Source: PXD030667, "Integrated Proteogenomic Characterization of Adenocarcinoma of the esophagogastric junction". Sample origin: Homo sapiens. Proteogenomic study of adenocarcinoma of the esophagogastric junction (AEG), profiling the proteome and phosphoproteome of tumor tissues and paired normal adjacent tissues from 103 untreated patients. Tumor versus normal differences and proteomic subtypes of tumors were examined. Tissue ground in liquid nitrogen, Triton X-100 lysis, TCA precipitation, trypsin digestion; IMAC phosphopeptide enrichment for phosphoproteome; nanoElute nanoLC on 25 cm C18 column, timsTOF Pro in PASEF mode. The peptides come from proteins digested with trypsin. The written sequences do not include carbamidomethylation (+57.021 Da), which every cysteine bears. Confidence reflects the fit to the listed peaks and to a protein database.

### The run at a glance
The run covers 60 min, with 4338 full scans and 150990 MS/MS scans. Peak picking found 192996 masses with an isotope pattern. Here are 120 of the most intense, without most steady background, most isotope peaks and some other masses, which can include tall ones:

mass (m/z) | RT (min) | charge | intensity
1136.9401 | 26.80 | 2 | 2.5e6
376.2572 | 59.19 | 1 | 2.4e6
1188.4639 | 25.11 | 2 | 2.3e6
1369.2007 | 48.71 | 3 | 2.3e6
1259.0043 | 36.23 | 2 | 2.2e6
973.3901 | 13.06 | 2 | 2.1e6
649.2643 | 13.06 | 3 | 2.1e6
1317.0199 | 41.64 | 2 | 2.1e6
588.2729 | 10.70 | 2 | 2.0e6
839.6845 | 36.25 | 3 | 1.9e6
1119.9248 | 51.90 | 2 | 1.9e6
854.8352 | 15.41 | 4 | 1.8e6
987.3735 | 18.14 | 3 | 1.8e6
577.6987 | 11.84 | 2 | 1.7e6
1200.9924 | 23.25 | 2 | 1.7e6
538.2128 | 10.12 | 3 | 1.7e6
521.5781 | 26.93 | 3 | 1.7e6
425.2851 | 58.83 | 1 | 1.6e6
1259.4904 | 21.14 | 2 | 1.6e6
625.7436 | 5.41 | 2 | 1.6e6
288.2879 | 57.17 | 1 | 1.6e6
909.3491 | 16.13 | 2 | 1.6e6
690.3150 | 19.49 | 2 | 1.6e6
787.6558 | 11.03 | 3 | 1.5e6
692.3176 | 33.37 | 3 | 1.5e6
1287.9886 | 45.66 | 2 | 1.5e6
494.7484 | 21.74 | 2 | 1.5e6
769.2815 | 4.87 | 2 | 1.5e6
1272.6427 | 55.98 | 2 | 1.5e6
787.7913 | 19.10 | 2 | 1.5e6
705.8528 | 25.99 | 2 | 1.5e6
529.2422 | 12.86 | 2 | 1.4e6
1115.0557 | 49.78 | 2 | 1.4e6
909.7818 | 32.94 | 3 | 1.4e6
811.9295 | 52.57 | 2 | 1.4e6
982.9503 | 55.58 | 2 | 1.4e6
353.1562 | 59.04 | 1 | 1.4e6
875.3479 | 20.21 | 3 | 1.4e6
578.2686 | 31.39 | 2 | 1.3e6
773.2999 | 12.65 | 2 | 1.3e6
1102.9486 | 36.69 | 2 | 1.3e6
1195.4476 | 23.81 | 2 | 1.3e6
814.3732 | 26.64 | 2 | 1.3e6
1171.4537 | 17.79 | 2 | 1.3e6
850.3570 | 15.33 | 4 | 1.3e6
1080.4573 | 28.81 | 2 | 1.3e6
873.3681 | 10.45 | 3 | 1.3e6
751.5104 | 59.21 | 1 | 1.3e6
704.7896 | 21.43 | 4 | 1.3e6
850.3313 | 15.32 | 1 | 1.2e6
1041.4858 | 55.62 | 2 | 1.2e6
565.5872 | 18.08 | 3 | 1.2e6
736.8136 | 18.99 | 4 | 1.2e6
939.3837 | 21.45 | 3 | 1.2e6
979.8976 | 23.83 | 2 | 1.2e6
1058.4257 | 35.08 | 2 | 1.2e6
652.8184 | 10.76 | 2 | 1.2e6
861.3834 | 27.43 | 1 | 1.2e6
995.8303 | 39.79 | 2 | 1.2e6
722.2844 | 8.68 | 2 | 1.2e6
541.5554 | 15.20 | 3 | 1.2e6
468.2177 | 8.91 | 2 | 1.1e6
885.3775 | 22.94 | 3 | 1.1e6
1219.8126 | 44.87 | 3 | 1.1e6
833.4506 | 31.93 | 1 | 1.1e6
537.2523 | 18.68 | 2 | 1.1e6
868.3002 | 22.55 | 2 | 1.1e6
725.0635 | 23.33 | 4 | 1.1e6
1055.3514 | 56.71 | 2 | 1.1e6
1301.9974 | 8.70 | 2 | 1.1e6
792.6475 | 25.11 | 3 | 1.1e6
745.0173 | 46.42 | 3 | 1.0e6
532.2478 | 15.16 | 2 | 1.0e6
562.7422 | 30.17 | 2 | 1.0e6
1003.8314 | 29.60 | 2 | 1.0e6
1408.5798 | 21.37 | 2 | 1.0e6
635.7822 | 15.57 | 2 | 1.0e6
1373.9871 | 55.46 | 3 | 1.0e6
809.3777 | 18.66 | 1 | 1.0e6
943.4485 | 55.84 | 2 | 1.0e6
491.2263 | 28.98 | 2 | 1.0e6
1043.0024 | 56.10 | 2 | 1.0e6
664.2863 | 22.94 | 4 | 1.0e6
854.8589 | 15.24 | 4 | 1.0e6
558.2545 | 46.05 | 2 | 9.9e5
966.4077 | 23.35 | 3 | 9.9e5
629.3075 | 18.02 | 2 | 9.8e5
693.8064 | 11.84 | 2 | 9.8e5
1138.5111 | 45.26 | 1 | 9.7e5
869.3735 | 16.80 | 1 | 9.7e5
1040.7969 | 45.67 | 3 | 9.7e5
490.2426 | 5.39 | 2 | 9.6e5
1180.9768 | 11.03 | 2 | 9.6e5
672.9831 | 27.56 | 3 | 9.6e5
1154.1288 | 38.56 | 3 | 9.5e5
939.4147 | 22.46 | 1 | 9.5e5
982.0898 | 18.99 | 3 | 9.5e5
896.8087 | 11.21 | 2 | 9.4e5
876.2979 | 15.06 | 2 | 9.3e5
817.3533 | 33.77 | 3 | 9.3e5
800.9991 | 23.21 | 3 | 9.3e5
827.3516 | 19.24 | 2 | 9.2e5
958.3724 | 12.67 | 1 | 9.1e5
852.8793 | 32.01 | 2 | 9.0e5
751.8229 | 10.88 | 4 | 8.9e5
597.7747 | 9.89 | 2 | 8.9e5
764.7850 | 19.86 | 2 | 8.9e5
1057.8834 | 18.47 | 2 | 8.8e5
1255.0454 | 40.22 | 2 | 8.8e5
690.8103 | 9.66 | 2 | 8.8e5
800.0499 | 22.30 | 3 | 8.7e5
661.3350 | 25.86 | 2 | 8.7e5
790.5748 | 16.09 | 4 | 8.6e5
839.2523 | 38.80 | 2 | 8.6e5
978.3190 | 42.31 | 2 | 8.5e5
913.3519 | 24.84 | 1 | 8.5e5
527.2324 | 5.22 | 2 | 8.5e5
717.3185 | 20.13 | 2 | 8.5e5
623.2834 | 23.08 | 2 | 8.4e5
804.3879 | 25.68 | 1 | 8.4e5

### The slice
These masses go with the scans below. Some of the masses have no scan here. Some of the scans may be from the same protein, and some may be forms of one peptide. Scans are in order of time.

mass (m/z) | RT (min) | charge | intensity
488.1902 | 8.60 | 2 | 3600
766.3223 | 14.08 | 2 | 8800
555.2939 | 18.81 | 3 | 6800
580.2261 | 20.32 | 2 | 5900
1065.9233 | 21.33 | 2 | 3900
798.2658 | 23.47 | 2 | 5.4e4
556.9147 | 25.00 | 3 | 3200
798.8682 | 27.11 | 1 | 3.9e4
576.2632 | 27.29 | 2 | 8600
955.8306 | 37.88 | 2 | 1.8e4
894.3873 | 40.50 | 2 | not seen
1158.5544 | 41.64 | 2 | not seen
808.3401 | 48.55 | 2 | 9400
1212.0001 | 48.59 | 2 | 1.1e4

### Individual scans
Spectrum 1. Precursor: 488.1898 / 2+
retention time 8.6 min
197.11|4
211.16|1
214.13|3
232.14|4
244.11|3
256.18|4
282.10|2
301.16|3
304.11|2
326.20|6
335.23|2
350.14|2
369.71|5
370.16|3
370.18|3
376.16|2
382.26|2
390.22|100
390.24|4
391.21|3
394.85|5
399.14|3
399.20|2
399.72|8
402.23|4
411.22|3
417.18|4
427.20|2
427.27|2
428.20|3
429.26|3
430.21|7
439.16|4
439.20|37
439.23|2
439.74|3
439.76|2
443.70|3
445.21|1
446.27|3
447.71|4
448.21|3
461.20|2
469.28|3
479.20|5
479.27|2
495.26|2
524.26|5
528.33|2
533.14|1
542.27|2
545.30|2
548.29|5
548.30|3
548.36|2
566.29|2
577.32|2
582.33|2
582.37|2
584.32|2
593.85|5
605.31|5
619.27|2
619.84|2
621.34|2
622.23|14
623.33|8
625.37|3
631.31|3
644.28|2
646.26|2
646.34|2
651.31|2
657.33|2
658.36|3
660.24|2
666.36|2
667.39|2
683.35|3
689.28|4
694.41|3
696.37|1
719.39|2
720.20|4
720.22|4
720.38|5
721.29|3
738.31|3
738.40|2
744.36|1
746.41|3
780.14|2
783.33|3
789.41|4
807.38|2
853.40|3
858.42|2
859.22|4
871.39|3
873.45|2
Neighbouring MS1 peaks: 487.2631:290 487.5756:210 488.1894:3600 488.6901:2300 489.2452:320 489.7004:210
Call: RVPGS[+79.9663]S[+79.9663]GR
Match probability: 0.98
Matched peaks: 232.14: y2; 399.14: y3; 720.22: y6; 256.18: b2; 214.13: y2-H2O; 301.16: y3-H3PO4; 622.23: y6-H3PO4; 721.29: y7-H3PO4; 479.27: b5-H3PO4; 646.26: b6-H3PO4; 439.20: prec-H3PO4^2

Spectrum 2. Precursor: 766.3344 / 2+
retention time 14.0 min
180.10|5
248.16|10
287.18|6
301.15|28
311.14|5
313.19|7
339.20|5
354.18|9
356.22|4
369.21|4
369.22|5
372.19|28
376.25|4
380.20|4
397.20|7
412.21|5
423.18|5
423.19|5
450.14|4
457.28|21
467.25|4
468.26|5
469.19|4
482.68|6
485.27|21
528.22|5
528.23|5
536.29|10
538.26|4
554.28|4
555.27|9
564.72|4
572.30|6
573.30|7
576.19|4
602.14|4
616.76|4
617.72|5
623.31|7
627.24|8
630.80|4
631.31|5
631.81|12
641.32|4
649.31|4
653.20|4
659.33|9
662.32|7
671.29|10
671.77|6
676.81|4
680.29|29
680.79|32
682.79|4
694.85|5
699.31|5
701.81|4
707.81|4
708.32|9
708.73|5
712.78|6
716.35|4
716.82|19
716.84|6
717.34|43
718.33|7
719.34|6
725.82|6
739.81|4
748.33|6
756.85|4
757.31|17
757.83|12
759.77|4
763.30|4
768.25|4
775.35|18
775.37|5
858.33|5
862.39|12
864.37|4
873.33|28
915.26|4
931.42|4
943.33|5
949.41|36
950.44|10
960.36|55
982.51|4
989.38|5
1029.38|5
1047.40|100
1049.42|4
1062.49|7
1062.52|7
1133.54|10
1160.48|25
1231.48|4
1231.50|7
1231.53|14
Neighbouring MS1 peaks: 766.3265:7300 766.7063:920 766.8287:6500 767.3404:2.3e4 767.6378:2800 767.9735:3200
Call: TAQALSSGS[+79.9663]GSQETK
Match probability: 0.60
Runners-up: TAQALSSGSGS[+79.9663]QETK (prob. 0.30); TAQALSSGSGSQET[+79.9663]K (prob. 0.10)
Matched peaks for the first candidate: 248.16: y2; 649.31: y6; 873.33: y8; 960.36: y9; 1047.40: y10; 1160.48: y11; 1231.53: y12; 680.29: y13^2; 301.15: b3; 372.19: b4; 485.27: b5; 572.30: b6; 659.33: b7; 716.35: b8; 631.31: y6-H2O; 718.33: y7-H3PO4; 775.35: y8-H3PO4; 862.39: y9-H3PO4; 943.33: y9-NH3; 949.41: y10-H3PO4; 1029.38: y10-H2O; 1062.49: y11-H3PO4; 1133.54: y12-H3PO4; 671.29: y13-H2O^2; 671.77: y13-NH3^2; 354.18: b4-H2O; 555.27: b6-NH3; 641.32: b7-H2O; 457.28: a5; 717.34: prec-H3PO4^2; 757.83: prec-NH3^2; 313.19: internal QAL; 680.79: y13^2+i

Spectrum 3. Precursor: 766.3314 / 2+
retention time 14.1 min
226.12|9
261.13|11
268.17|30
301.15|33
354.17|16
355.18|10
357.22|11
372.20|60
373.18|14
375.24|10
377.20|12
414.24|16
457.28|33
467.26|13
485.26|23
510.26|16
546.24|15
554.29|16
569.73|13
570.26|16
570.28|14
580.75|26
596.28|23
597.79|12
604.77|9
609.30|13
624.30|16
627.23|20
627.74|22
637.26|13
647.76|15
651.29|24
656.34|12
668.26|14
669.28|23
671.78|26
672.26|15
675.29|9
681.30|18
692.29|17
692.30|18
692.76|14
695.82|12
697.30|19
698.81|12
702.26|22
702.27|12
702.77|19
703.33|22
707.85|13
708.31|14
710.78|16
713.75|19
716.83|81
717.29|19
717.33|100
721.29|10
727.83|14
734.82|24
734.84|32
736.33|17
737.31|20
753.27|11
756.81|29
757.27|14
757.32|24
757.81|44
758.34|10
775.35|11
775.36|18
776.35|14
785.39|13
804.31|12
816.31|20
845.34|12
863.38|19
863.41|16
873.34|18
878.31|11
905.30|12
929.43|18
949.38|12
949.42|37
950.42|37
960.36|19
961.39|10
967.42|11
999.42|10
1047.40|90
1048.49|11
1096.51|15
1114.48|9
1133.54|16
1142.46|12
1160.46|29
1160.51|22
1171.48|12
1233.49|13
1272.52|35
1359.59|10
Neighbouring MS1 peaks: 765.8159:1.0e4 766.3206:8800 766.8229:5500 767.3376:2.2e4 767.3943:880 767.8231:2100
Call: TAQALSSGSGS[+79.9663]QETK
Match probability: 0.75
Runners-up: TAQALSSGSGSQET[+79.9663]K (prob. 0.15); TAQALSSGS[+79.9663]GSQETK (prob. 0.10)
Matched peaks for the first candidate: 377.20: y3; 672.26: y5; 816.31: y7; 873.34: y8; 960.36: y9; 1047.40: y10; 1160.46: y11; 580.75: y11^2; 1359.59: y13; 301.15: b3; 485.26: b5; 775.36: y8-H3PO4; 949.42: y10-H3PO4; 1142.46: y11-H2O; 1133.54: y12-H3PO4; 671.78: y13-NH3^2; 467.26: b5-H2O; 554.29: b6-H2O; 785.39: b9-H2O; 929.43: b11-H3PO4; 457.28: a5; 757.32: prec-H2O^2; 757.81: prec-NH3^2; 950.42: y10-H3PO4+i

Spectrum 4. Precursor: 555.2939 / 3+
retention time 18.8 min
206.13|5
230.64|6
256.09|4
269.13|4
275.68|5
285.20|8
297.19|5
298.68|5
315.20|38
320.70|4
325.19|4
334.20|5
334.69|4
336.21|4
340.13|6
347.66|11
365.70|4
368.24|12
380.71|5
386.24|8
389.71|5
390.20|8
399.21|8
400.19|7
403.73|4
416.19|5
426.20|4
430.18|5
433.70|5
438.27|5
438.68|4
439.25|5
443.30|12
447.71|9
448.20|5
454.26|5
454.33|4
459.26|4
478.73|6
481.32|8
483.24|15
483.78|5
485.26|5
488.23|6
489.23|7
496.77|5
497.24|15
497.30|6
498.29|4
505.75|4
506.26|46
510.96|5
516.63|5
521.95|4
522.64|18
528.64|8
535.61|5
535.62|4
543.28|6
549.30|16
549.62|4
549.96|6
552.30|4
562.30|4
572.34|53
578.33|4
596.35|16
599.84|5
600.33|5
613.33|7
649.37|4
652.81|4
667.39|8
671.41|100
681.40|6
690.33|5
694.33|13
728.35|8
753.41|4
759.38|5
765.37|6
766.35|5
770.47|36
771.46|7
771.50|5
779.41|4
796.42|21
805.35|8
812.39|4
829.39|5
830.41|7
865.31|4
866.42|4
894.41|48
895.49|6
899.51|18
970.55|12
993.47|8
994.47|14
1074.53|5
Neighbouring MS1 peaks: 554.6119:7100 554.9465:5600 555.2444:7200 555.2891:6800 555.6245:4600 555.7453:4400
Call: RKT[+79.9663]LDAEVVEKPAK
Match probability: 0.99
Matched peaks: 315.20: y3; 443.30: y4; 572.34: y5; 671.41: y6; 336.21: y6^2; 770.47: y7; 899.51: y8; 970.55: y9; 599.84: y11^2; 285.20: b2; 694.33: b5; 347.66: b5^2; 765.37: b6; 894.41: b7; 447.71: b7^2; 993.47: b8; 497.24: b8^2; 759.38: b13^2; 297.19: y3-H2O; 368.24: b3-H3PO4; 448.20: b3-H2O; 481.32: b4-H3PO4; 596.35: b5-H3PO4; 298.68: b5-H3PO4^2; 667.39: b6-H3PO4; 334.20: b6-H3PO4^2; 796.42: b7-H3PO4; 895.49: b8-H3PO4; 488.23: b8-H2O^2; 1074.53: b9-H2O; 562.30: b10-H3PO4^2; 522.64: prec-H3PO4^3; 549.30: prec-H2O^3; 549.62: prec-NH3^3; 454.26: internal VEKP; 549.96: prec-NH3^3+i

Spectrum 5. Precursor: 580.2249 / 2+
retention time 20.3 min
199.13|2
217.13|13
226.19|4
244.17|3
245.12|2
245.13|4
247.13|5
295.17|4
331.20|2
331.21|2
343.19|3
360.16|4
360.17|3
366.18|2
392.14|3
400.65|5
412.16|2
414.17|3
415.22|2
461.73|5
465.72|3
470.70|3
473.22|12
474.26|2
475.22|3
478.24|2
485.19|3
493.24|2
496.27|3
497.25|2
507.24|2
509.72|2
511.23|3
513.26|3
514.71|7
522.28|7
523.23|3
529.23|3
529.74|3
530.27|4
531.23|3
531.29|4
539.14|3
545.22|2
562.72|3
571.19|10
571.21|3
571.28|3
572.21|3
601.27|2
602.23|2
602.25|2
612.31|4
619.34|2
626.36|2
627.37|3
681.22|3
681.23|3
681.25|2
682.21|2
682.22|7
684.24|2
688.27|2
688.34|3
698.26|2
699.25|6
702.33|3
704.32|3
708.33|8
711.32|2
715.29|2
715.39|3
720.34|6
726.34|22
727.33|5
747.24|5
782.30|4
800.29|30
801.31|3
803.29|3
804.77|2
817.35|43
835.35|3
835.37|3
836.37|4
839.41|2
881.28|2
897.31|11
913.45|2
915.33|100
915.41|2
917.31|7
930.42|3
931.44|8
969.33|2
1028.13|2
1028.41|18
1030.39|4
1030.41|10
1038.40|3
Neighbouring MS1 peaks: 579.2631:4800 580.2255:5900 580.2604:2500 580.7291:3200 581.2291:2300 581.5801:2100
Call: MLDTQCS[+79.9663]PK
Match probability: 0.99
Matched peaks: 244.17: y2; 571.19: y4; 699.25: y5; 800.29: y6; 400.65: y6^2; 915.33: y7; 1028.41: y8; 514.71: y8^2; 245.13: b2; 360.16: b3; 473.22: y4-H3PO4; 601.27: y5-H3PO4; 681.25: y5-H2O; 682.22: y5-NH3; 702.33: y6-H3PO4; 782.30: y6-H2O; 392.14: y6-NH3^2; 817.35: y7-H3PO4; 897.31: y7-H2O; 930.42: y8-H3PO4; 465.72: y8-H3PO4^2; 217.13: a2; 531.23: prec-H3PO4^2

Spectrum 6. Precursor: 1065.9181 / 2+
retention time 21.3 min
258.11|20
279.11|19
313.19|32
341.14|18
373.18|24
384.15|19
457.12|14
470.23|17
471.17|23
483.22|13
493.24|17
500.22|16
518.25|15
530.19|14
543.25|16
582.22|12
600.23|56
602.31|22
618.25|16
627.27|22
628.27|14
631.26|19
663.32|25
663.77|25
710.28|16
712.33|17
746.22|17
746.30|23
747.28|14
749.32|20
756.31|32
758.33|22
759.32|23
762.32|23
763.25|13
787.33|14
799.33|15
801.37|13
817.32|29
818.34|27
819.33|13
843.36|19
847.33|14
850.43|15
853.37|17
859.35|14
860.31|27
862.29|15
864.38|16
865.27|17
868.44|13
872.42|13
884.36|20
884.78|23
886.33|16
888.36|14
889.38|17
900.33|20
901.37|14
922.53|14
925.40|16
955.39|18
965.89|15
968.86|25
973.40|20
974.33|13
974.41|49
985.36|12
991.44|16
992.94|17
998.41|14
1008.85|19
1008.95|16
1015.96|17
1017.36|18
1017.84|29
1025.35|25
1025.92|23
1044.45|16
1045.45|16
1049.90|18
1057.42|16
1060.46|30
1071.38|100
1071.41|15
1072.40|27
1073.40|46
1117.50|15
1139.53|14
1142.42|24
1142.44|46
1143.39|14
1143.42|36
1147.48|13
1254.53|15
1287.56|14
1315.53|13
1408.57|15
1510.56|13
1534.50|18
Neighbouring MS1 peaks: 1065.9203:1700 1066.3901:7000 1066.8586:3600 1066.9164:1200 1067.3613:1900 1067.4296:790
Call: DSGAASEQATAAPNPCSSS[+79.9663]SR
Match probability: 0.30
Runners-up: DSGAASEQATAAPNPCSSSS[+79.9663]R (prob. 0.30); DSGAASEQATAAPNPCSS[+79.9663]SSR (prob. 0.20); anything else (prob. 0.20)
Matched peaks for the first candidate: 763.25: y6; 860.31: y7; 974.33: y8; 1071.38: y9; 1142.44: y10; 618.25: b7; 746.30: b8; 817.32: b9; 1060.46: b12; 746.22: y6-NH3; 762.32: y7-H3PO4; 973.40: y9-H3PO4; 1044.45: y10-H3PO4; 1287.56: y13-H3PO4; 384.15: b5-H2O; 600.23: b7-H2O; 799.33: b9-H2O; 901.37: b10-NH3; 1254.53: b14-NH3; 1057.42: prec-NH3^2; 1045.45: y10-H3PO4+i

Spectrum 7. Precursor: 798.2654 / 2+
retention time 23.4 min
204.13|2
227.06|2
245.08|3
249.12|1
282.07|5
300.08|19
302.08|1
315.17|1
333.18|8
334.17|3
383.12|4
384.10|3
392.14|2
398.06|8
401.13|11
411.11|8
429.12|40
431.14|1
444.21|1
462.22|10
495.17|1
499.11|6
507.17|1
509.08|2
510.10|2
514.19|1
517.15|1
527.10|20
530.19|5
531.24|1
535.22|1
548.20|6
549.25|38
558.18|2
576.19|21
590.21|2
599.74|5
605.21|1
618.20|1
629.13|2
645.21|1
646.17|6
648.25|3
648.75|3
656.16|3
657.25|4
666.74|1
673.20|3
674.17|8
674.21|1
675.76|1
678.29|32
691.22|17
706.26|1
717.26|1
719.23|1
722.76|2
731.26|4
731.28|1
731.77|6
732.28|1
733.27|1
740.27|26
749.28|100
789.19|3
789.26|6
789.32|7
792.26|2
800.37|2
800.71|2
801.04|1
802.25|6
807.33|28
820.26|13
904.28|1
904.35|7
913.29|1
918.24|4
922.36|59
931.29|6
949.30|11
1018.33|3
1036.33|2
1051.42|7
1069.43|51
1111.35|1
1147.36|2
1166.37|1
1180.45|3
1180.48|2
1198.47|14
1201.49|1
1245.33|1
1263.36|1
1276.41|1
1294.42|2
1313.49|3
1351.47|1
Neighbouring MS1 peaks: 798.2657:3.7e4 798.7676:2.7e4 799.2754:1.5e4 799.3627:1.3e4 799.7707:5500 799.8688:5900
Call: S[+79.9663]DDEFDEESEEGK
Match probability: 0.99
Matched peaks: 204.13: y2; 333.18: y3; 462.22: y4; 549.25: y5; 678.29: y6; 807.33: y7; 922.36: y8; 1069.43: y9; 535.22: y9^2; 1198.47: y10; 599.74: y10^2; 1313.49: y11; 657.25: y11^2; 398.06: b3; 527.10: b4; 674.17: b5; 789.19: b6; 918.24: b7; 1263.36: b10; 315.17: y3-H2O; 444.21: y4-H2O; 531.24: y5-H2O; 789.32: y7-H2O; 904.35: y8-H2O; 1051.42: y9-H2O; 1180.45: y10-H2O; 648.25: y11-H2O^2; 300.08: b3-H3PO4; 429.12: b4-H3PO4; 509.08: b4-H2O; 576.19: b5-H3PO4; 656.16: b5-H2O; 691.22: b6-H3PO4; 820.26: b7-H3PO4; 949.30: b8-H3PO4; 1036.33: b9-H3PO4; 1245.33: b10-H2O; 1294.42: b11-H3PO4; 499.11: a4; 646.17: a5; 749.28: prec-H3PO4^2; 789.26: prec-H2O^2; 392.14: internal DEF; 507.17: internal DDEF; 648.75: y11-H2O^2+i

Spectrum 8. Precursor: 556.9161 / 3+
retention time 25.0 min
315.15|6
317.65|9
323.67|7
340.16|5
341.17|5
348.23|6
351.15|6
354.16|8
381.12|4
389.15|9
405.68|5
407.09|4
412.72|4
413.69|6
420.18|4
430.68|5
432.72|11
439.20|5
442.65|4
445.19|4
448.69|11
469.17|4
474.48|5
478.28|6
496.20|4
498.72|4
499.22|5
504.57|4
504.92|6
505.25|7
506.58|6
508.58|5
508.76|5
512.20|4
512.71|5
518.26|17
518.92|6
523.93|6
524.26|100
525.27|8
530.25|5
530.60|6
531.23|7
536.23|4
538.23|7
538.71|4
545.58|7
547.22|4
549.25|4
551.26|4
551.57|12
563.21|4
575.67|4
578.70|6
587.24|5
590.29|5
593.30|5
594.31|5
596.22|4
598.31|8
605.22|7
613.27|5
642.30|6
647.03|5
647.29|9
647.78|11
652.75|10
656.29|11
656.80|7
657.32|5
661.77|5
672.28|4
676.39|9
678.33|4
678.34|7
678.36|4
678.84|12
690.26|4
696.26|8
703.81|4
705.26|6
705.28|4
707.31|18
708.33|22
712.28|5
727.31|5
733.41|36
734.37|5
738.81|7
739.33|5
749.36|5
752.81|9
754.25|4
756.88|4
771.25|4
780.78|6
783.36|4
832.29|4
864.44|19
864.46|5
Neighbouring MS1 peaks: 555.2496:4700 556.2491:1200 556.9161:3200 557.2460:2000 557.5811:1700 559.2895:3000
Call: SQS[+79.9663]REHMGESLSLK
Match probability: 0.60
Runners-up: S[+79.9663]QSREHMGESLSLK (prob. 0.35)
Matched peaks for the first candidate: 676.39: y6; 733.41: y7; 864.46: y8; 432.72: y8^2; 605.22: b10^2; 661.77: b11^2; 705.28: b12^2; 678.34: y12-H3PO4^2; 707.31: b6-H3PO4; 354.16: b6-H3PO4^2; 512.71: b9-H3PO4^2; 596.22: b10-H2O^2; 652.75: b11-H2O^2; 656.29: b12-H3PO4^2; 696.26: b12-H2O^2; 752.81: b13-H2O^2; 524.26: prec-H3PO4^3

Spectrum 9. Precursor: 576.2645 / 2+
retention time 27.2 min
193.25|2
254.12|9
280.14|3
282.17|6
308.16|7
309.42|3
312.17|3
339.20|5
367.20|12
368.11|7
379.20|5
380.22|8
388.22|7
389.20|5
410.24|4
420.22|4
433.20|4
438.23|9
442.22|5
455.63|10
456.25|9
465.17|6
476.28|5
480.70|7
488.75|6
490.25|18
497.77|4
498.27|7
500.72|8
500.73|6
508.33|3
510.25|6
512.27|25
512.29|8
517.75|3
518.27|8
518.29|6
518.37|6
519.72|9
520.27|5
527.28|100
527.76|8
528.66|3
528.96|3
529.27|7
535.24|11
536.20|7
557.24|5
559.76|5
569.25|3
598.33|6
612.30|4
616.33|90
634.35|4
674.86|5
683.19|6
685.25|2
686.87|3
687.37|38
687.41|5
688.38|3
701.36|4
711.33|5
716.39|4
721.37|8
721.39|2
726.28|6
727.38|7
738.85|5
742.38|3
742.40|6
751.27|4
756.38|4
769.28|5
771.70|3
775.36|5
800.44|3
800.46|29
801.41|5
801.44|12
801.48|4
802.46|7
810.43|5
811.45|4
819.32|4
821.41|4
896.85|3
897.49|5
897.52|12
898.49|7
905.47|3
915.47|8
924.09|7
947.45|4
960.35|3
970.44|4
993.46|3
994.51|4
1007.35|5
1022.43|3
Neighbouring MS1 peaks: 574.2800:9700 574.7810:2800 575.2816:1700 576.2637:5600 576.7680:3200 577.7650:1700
Call: SS[+79.9663]PLAPVSGEK
Match probability: 0.65
Runners-up: S[+79.9663]SPLAPVSGEK (prob. 0.35)
Matched peaks for the first candidate: 420.22: y4; 616.33: y6; 687.37: y7; 800.46: y8; 897.49: y9; 465.17: b4; 536.20: b5; 598.33: y6-H2O; 367.20: b4-H3PO4; 438.23: b5-H3PO4; 634.35: b7-H3PO4; 721.39: b8-H3PO4; 527.28: prec-H3PO4^2

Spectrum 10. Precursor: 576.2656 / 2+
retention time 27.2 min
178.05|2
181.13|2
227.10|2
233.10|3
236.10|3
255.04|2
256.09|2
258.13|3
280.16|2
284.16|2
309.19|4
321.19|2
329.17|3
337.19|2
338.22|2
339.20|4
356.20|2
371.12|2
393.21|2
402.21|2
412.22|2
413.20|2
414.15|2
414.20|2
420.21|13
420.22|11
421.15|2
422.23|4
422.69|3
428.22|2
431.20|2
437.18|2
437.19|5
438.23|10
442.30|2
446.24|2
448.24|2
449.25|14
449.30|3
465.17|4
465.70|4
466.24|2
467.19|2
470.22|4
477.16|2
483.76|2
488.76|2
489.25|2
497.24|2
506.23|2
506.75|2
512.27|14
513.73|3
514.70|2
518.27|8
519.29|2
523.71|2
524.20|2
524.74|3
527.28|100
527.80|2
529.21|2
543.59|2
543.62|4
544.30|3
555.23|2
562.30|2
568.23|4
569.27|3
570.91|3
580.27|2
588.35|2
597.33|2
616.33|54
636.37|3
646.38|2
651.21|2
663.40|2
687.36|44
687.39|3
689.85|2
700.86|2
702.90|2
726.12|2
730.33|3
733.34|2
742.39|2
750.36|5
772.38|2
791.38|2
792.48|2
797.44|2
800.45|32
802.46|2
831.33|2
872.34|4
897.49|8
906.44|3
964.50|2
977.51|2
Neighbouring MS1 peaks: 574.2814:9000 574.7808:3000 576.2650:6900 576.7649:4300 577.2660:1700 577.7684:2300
Call: SS[+79.9663]PLAPVSGEK
Match probability: 0.75
Runners-up: S[+79.9663]SPLAPVSGEK (prob. 0.25)
Matched peaks for the first candidate: 420.21: y4; 616.33: y6; 687.36: y7; 800.45: y8; 897.49: y9; 449.25: y9^2; 255.04: b2; 465.17: b4; 438.23: b5-H3PO4; 437.18: a4; 527.28: prec-H3PO4^2; 470.22: internal PVSGE

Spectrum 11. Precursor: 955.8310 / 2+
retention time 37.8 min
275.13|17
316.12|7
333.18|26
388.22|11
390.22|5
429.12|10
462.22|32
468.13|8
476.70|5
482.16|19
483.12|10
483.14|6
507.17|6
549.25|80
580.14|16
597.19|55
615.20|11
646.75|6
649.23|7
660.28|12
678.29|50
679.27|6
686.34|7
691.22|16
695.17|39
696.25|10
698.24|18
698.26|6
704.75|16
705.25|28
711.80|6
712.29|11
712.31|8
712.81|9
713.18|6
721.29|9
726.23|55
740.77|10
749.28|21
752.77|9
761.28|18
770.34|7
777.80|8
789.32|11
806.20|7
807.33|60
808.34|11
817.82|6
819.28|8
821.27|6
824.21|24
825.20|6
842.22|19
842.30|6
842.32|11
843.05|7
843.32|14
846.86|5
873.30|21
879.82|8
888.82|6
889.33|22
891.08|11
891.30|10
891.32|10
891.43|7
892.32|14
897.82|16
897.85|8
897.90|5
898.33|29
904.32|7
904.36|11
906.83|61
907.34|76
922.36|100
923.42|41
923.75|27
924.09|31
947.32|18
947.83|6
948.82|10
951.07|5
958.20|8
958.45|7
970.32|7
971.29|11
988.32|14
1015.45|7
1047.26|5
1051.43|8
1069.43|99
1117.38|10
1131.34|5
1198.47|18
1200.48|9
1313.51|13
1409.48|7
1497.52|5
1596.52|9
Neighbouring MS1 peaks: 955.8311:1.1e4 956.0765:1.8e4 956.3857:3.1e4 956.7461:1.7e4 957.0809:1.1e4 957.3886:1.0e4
Relative to scan 7, this peptide measures about 315.13 Da heavier. Shared peaks include scan 7's y4, y5, y6, y7, y8, y9, y10 and y11. Moved by the same mass: scan 7's b3 to 713.18 (b5 here), b4 to 842.22 (b6 here).
Call: EWS[+79.9663]DDEFDEESEEGK
Match probability: 0.99
Matched peaks: 333.18: y3; 462.22: y4; 549.25: y5; 678.29: y6; 807.33: y7; 922.36: y8; 1069.43: y9; 1198.47: y10; 1313.51: y11; 891.30: y14^2; 316.12: b2; 483.12: b3; 713.18: b5; 842.22: b6; 660.28: y6-H2O; 789.32: y7-H2O; 904.36: y8-H2O; 1051.43: y9-H2O; 749.28: y13-H3PO4^2; 842.32: y14-H3PO4^2; 580.14: b4-H2O; 615.20: b5-H3PO4; 695.17: b5-H2O; 824.21: b6-H2O; 891.32: b7-H3PO4; 906.83: prec-H3PO4^2; 947.32: prec-NH3^2; 507.17: internal DDEF; 907.34: prec-H3PO4^2+i

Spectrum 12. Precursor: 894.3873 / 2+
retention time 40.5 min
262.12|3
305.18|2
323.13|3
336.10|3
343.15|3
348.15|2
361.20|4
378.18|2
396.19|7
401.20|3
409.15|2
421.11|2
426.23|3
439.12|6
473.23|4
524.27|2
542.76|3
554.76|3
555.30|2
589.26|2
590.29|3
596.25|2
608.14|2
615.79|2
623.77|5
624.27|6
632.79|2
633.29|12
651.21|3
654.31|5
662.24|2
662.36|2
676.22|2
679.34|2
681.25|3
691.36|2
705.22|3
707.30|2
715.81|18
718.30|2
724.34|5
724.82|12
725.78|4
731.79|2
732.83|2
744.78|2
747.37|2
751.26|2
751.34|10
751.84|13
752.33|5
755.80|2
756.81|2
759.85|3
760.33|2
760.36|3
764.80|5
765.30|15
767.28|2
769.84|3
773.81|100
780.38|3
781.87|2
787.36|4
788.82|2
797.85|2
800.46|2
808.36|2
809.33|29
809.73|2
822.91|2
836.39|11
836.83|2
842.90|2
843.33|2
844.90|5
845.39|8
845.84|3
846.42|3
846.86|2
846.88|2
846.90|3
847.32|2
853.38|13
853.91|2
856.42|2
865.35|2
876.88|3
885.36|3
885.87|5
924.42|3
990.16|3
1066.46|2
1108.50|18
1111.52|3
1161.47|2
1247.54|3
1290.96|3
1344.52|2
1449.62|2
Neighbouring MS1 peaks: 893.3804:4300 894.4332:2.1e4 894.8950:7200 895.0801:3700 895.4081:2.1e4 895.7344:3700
Call: VAAPSSS[+79.9663]PSAEAEYWR
Match probability: 0.95
Matched peaks: 361.20: y2; 524.27: y3; 724.34: y5; 853.38: y6; 924.42: y7; 1108.50: y9; 554.76: y9^2; 773.81: y13^2; 809.33: y14^2; 426.23: b5; 589.26: y10-H3PO4^2; 1344.52: y11-H2O; 632.79: y11-H3PO4^2; 724.82: y13-H3PO4^2; 764.80: y13-H2O^2; 765.30: y13-NH3^2; 760.33: y14-H3PO4^2; 679.34: b8-H3PO4; 845.39: prec-H3PO4^2; 885.87: prec-NH3^2; 439.12: internal PSSS[+79.9663]

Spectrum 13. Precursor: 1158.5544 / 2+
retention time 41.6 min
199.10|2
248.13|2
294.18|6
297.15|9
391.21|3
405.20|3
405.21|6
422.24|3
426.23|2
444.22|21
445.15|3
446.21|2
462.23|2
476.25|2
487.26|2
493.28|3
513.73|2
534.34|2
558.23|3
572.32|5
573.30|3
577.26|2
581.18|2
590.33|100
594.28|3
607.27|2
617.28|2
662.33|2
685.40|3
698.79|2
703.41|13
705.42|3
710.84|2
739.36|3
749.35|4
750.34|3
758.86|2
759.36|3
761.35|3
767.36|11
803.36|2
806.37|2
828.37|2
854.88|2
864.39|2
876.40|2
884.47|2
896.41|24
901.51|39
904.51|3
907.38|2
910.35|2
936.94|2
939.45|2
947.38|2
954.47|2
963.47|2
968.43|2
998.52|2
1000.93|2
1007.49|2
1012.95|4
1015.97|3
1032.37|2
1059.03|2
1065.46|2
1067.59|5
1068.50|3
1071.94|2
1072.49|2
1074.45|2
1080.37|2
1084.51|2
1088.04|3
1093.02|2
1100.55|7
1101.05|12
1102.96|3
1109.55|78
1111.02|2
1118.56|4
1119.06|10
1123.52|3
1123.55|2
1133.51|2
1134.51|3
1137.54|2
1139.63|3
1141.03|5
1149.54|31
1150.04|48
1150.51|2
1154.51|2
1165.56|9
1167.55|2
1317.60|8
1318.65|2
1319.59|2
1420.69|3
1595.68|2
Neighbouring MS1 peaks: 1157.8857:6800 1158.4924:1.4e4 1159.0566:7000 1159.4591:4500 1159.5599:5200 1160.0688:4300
Call: EASRPPEEPSAPS[+79.9663]PTLPAQFK
Match probability: 0.99
Matched peaks: 294.18: y2; 422.24: y3; 493.28: y4; 590.33: y5; 703.41: y6; 901.51: y8; 1068.50: y9; 1165.56: y10; 1420.69: y13; 710.84: y13^2; 936.94: y17^2; 444.22: b4; 767.36: b7; 896.41: b8; 405.21: y3-NH3; 476.25: y4-NH3; 573.30: y5-NH3; 884.47: y8-NH3; 1067.59: y10-H3PO4; 749.35: b7-H2O; 750.34: b7-NH3; 1133.51: b11-H2O; 1134.51: b11-NH3; 1317.60: b13-H3PO4; 1595.68: b15-H2O; 854.88: b16-H2O^2; 1109.55: prec-H3PO4^2; 1149.54: prec-H2O^2; 1150.04: prec-NH3^2; 297.15: internal PAQ

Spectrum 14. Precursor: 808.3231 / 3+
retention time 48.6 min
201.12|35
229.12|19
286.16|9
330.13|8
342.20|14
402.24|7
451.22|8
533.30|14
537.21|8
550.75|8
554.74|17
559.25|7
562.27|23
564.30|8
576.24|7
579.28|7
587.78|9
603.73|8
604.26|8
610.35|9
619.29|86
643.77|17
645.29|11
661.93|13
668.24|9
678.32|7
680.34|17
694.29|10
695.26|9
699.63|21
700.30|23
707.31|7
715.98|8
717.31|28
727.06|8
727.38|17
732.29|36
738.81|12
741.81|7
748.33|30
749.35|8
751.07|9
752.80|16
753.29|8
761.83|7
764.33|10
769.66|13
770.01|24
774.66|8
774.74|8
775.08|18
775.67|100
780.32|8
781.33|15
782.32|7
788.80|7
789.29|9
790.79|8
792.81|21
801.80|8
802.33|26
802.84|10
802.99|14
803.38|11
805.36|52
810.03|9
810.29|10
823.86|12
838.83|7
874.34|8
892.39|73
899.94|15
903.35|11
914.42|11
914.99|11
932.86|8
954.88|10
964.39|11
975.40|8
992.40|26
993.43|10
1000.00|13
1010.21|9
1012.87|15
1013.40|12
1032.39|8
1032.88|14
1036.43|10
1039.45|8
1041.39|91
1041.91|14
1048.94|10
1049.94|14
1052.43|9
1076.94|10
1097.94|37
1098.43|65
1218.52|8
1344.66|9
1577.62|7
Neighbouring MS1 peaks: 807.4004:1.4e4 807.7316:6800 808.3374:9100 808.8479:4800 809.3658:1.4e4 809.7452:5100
Call: DLLGCFHSGTES[+79.9663]FSGEGCQVR
Match probability: 0.60
Runners-up: DLLGCFHS[+79.9663]GTESFSGEGCQVR (prob. 0.25); DLLGCFHSGT[+79.9663]ESFSGEGCQVR (prob. 0.15)
Matched peaks for the first candidate: 402.24: y3; 562.27: y4; 619.29: y5; 748.33: y6; 805.36: y7; 892.39: y8; 1039.45: y9; 603.73: y10^2; 790.79: y14^2; 932.86: y16^2; 1012.87: y17^2; 1041.39: y18^2; 1097.94: y19^2; 732.29: y19^3; 229.12: b2; 342.20: b3; 559.25: b5; 554.74: y10-H3PO4^2; 741.81: y14-H3PO4^2; 992.40: y18-H3PO4^2; 1032.39: y18-H2O^2; 1032.88: y18-NH3^2; 1048.94: y19-H3PO4^2; 643.77: b12-H3PO4^2; 717.31: b13-H3PO4^2; 201.12: a2; 775.67: prec-H3PO4^3; 802.33: prec-H2O^3; 1098.43: y19^2+i

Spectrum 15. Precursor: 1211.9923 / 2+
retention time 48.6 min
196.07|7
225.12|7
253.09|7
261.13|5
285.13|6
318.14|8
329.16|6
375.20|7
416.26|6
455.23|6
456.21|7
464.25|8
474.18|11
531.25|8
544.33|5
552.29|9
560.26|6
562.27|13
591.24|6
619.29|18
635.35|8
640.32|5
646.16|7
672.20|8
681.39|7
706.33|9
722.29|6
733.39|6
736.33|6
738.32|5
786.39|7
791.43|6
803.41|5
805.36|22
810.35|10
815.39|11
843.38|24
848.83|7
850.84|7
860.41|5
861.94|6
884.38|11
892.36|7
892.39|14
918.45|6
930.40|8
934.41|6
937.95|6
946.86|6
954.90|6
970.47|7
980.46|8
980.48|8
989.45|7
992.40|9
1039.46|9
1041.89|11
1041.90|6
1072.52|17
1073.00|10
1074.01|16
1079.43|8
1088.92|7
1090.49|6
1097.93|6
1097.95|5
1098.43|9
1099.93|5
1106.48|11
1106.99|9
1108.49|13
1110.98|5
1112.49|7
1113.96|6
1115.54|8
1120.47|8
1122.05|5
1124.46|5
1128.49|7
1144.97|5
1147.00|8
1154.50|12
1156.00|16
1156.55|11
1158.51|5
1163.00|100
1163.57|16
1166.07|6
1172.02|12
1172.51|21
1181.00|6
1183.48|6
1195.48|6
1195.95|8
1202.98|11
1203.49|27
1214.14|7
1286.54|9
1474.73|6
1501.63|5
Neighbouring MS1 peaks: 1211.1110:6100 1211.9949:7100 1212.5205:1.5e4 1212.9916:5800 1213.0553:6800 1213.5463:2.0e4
Call: DLLGCFHSGTES[+79.9663]FSGEGCQVR
Match probability: 0.85
Runners-up: DLLGCFHS[+79.9663]GTESFSGEGCQVR (prob. 0.05)
Matched peaks for the first candidate: 562.27: y4; 619.29: y5; 805.36: y7; 892.39: y8; 1039.46: y9; 1097.95: y19^2; 1154.50: y20^2; 706.33: b6; 843.38: b7; 1108.49: y10-H3PO4; 810.35: y15-H3PO4^2; 992.40: y18-H3PO4^2; 1088.92: y19-H2O^2; 1286.54: b12-H3PO4; 815.39: a7; 1163.00: prec-H3PO4^2; 1202.98: prec-H2O^2; 1203.49: prec-NH3^2

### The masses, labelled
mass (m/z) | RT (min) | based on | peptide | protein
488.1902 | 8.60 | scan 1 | RVPGS[+79.9663]S[+79.9663]GR | OXSR1
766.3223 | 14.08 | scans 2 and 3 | TAQALSSGSGS[+79.9663]QETK (site uncertain) | OXSR1
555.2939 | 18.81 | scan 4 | RKT[+79.9663]LDAEVVEKPAK | NELFA
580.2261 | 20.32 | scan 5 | MLDTQCS[+79.9663]PK | ARFGEF3
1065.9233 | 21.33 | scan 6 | DSGAASEQATAAPNPCSSS[+79.9663]SR (site uncertain) | LMF2
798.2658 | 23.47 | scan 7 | S[+79.9663]DDEFDEESEEGK | OXSR1
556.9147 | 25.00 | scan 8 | SQS[+79.9663]REHMGESLSLK (site uncertain) | ARFGEF3
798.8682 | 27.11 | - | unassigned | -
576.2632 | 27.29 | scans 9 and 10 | SS[+79.9663]PLAPVSGEK (site uncertain) | LMF2
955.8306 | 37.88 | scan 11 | EWS[+79.9663]DDEFDEESEEGK | OXSR1
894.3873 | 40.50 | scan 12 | VAAPSSS[+79.9663]PSAEAEYWR | ARFGEF3
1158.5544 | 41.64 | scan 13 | EASRPPEEPSAPS[+79.9663]PTLPAQFK | NELFA
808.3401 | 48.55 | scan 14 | DLLGCFHSGTES[+79.9663]FSGEGCQVR (site uncertain) | ARFGEF3
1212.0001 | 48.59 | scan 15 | DLLGCFHSGTES[+79.9663]FSGEGCQVR (site uncertain) | ARFGEF3

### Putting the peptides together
- Scans 1, 2, 3, 7 and 11: 4 peptides of Serine/threonine-protein kinase OSR1 (OXSR1, O95747). These scans cover residues 320-327, 337-351 and 417-431 of its 527 residues.
- Scans 4 and 13: 2 peptides of Negative elongation factor A (NELFA, Q9H3P2). These scans cover residues 275-288 and 351-371 of its 528 residues.
- Scans 5, 8, 12, 14 and 15: 4 peptides of Brefeldin A-inhibited guanine nucleotide-exchange protein 3 (ARFGEF3, Q5TH69). These scans cover residues 1624-1660, 1670-1678 and 1967-1980 of its 2177 residues.
- Scans 6, 9 and 10: 2 peptides of Lipase maturation factor 2 (LMF2, Q9BU23). These scans cover residues 663-673 and 681-701 of its 707 residues.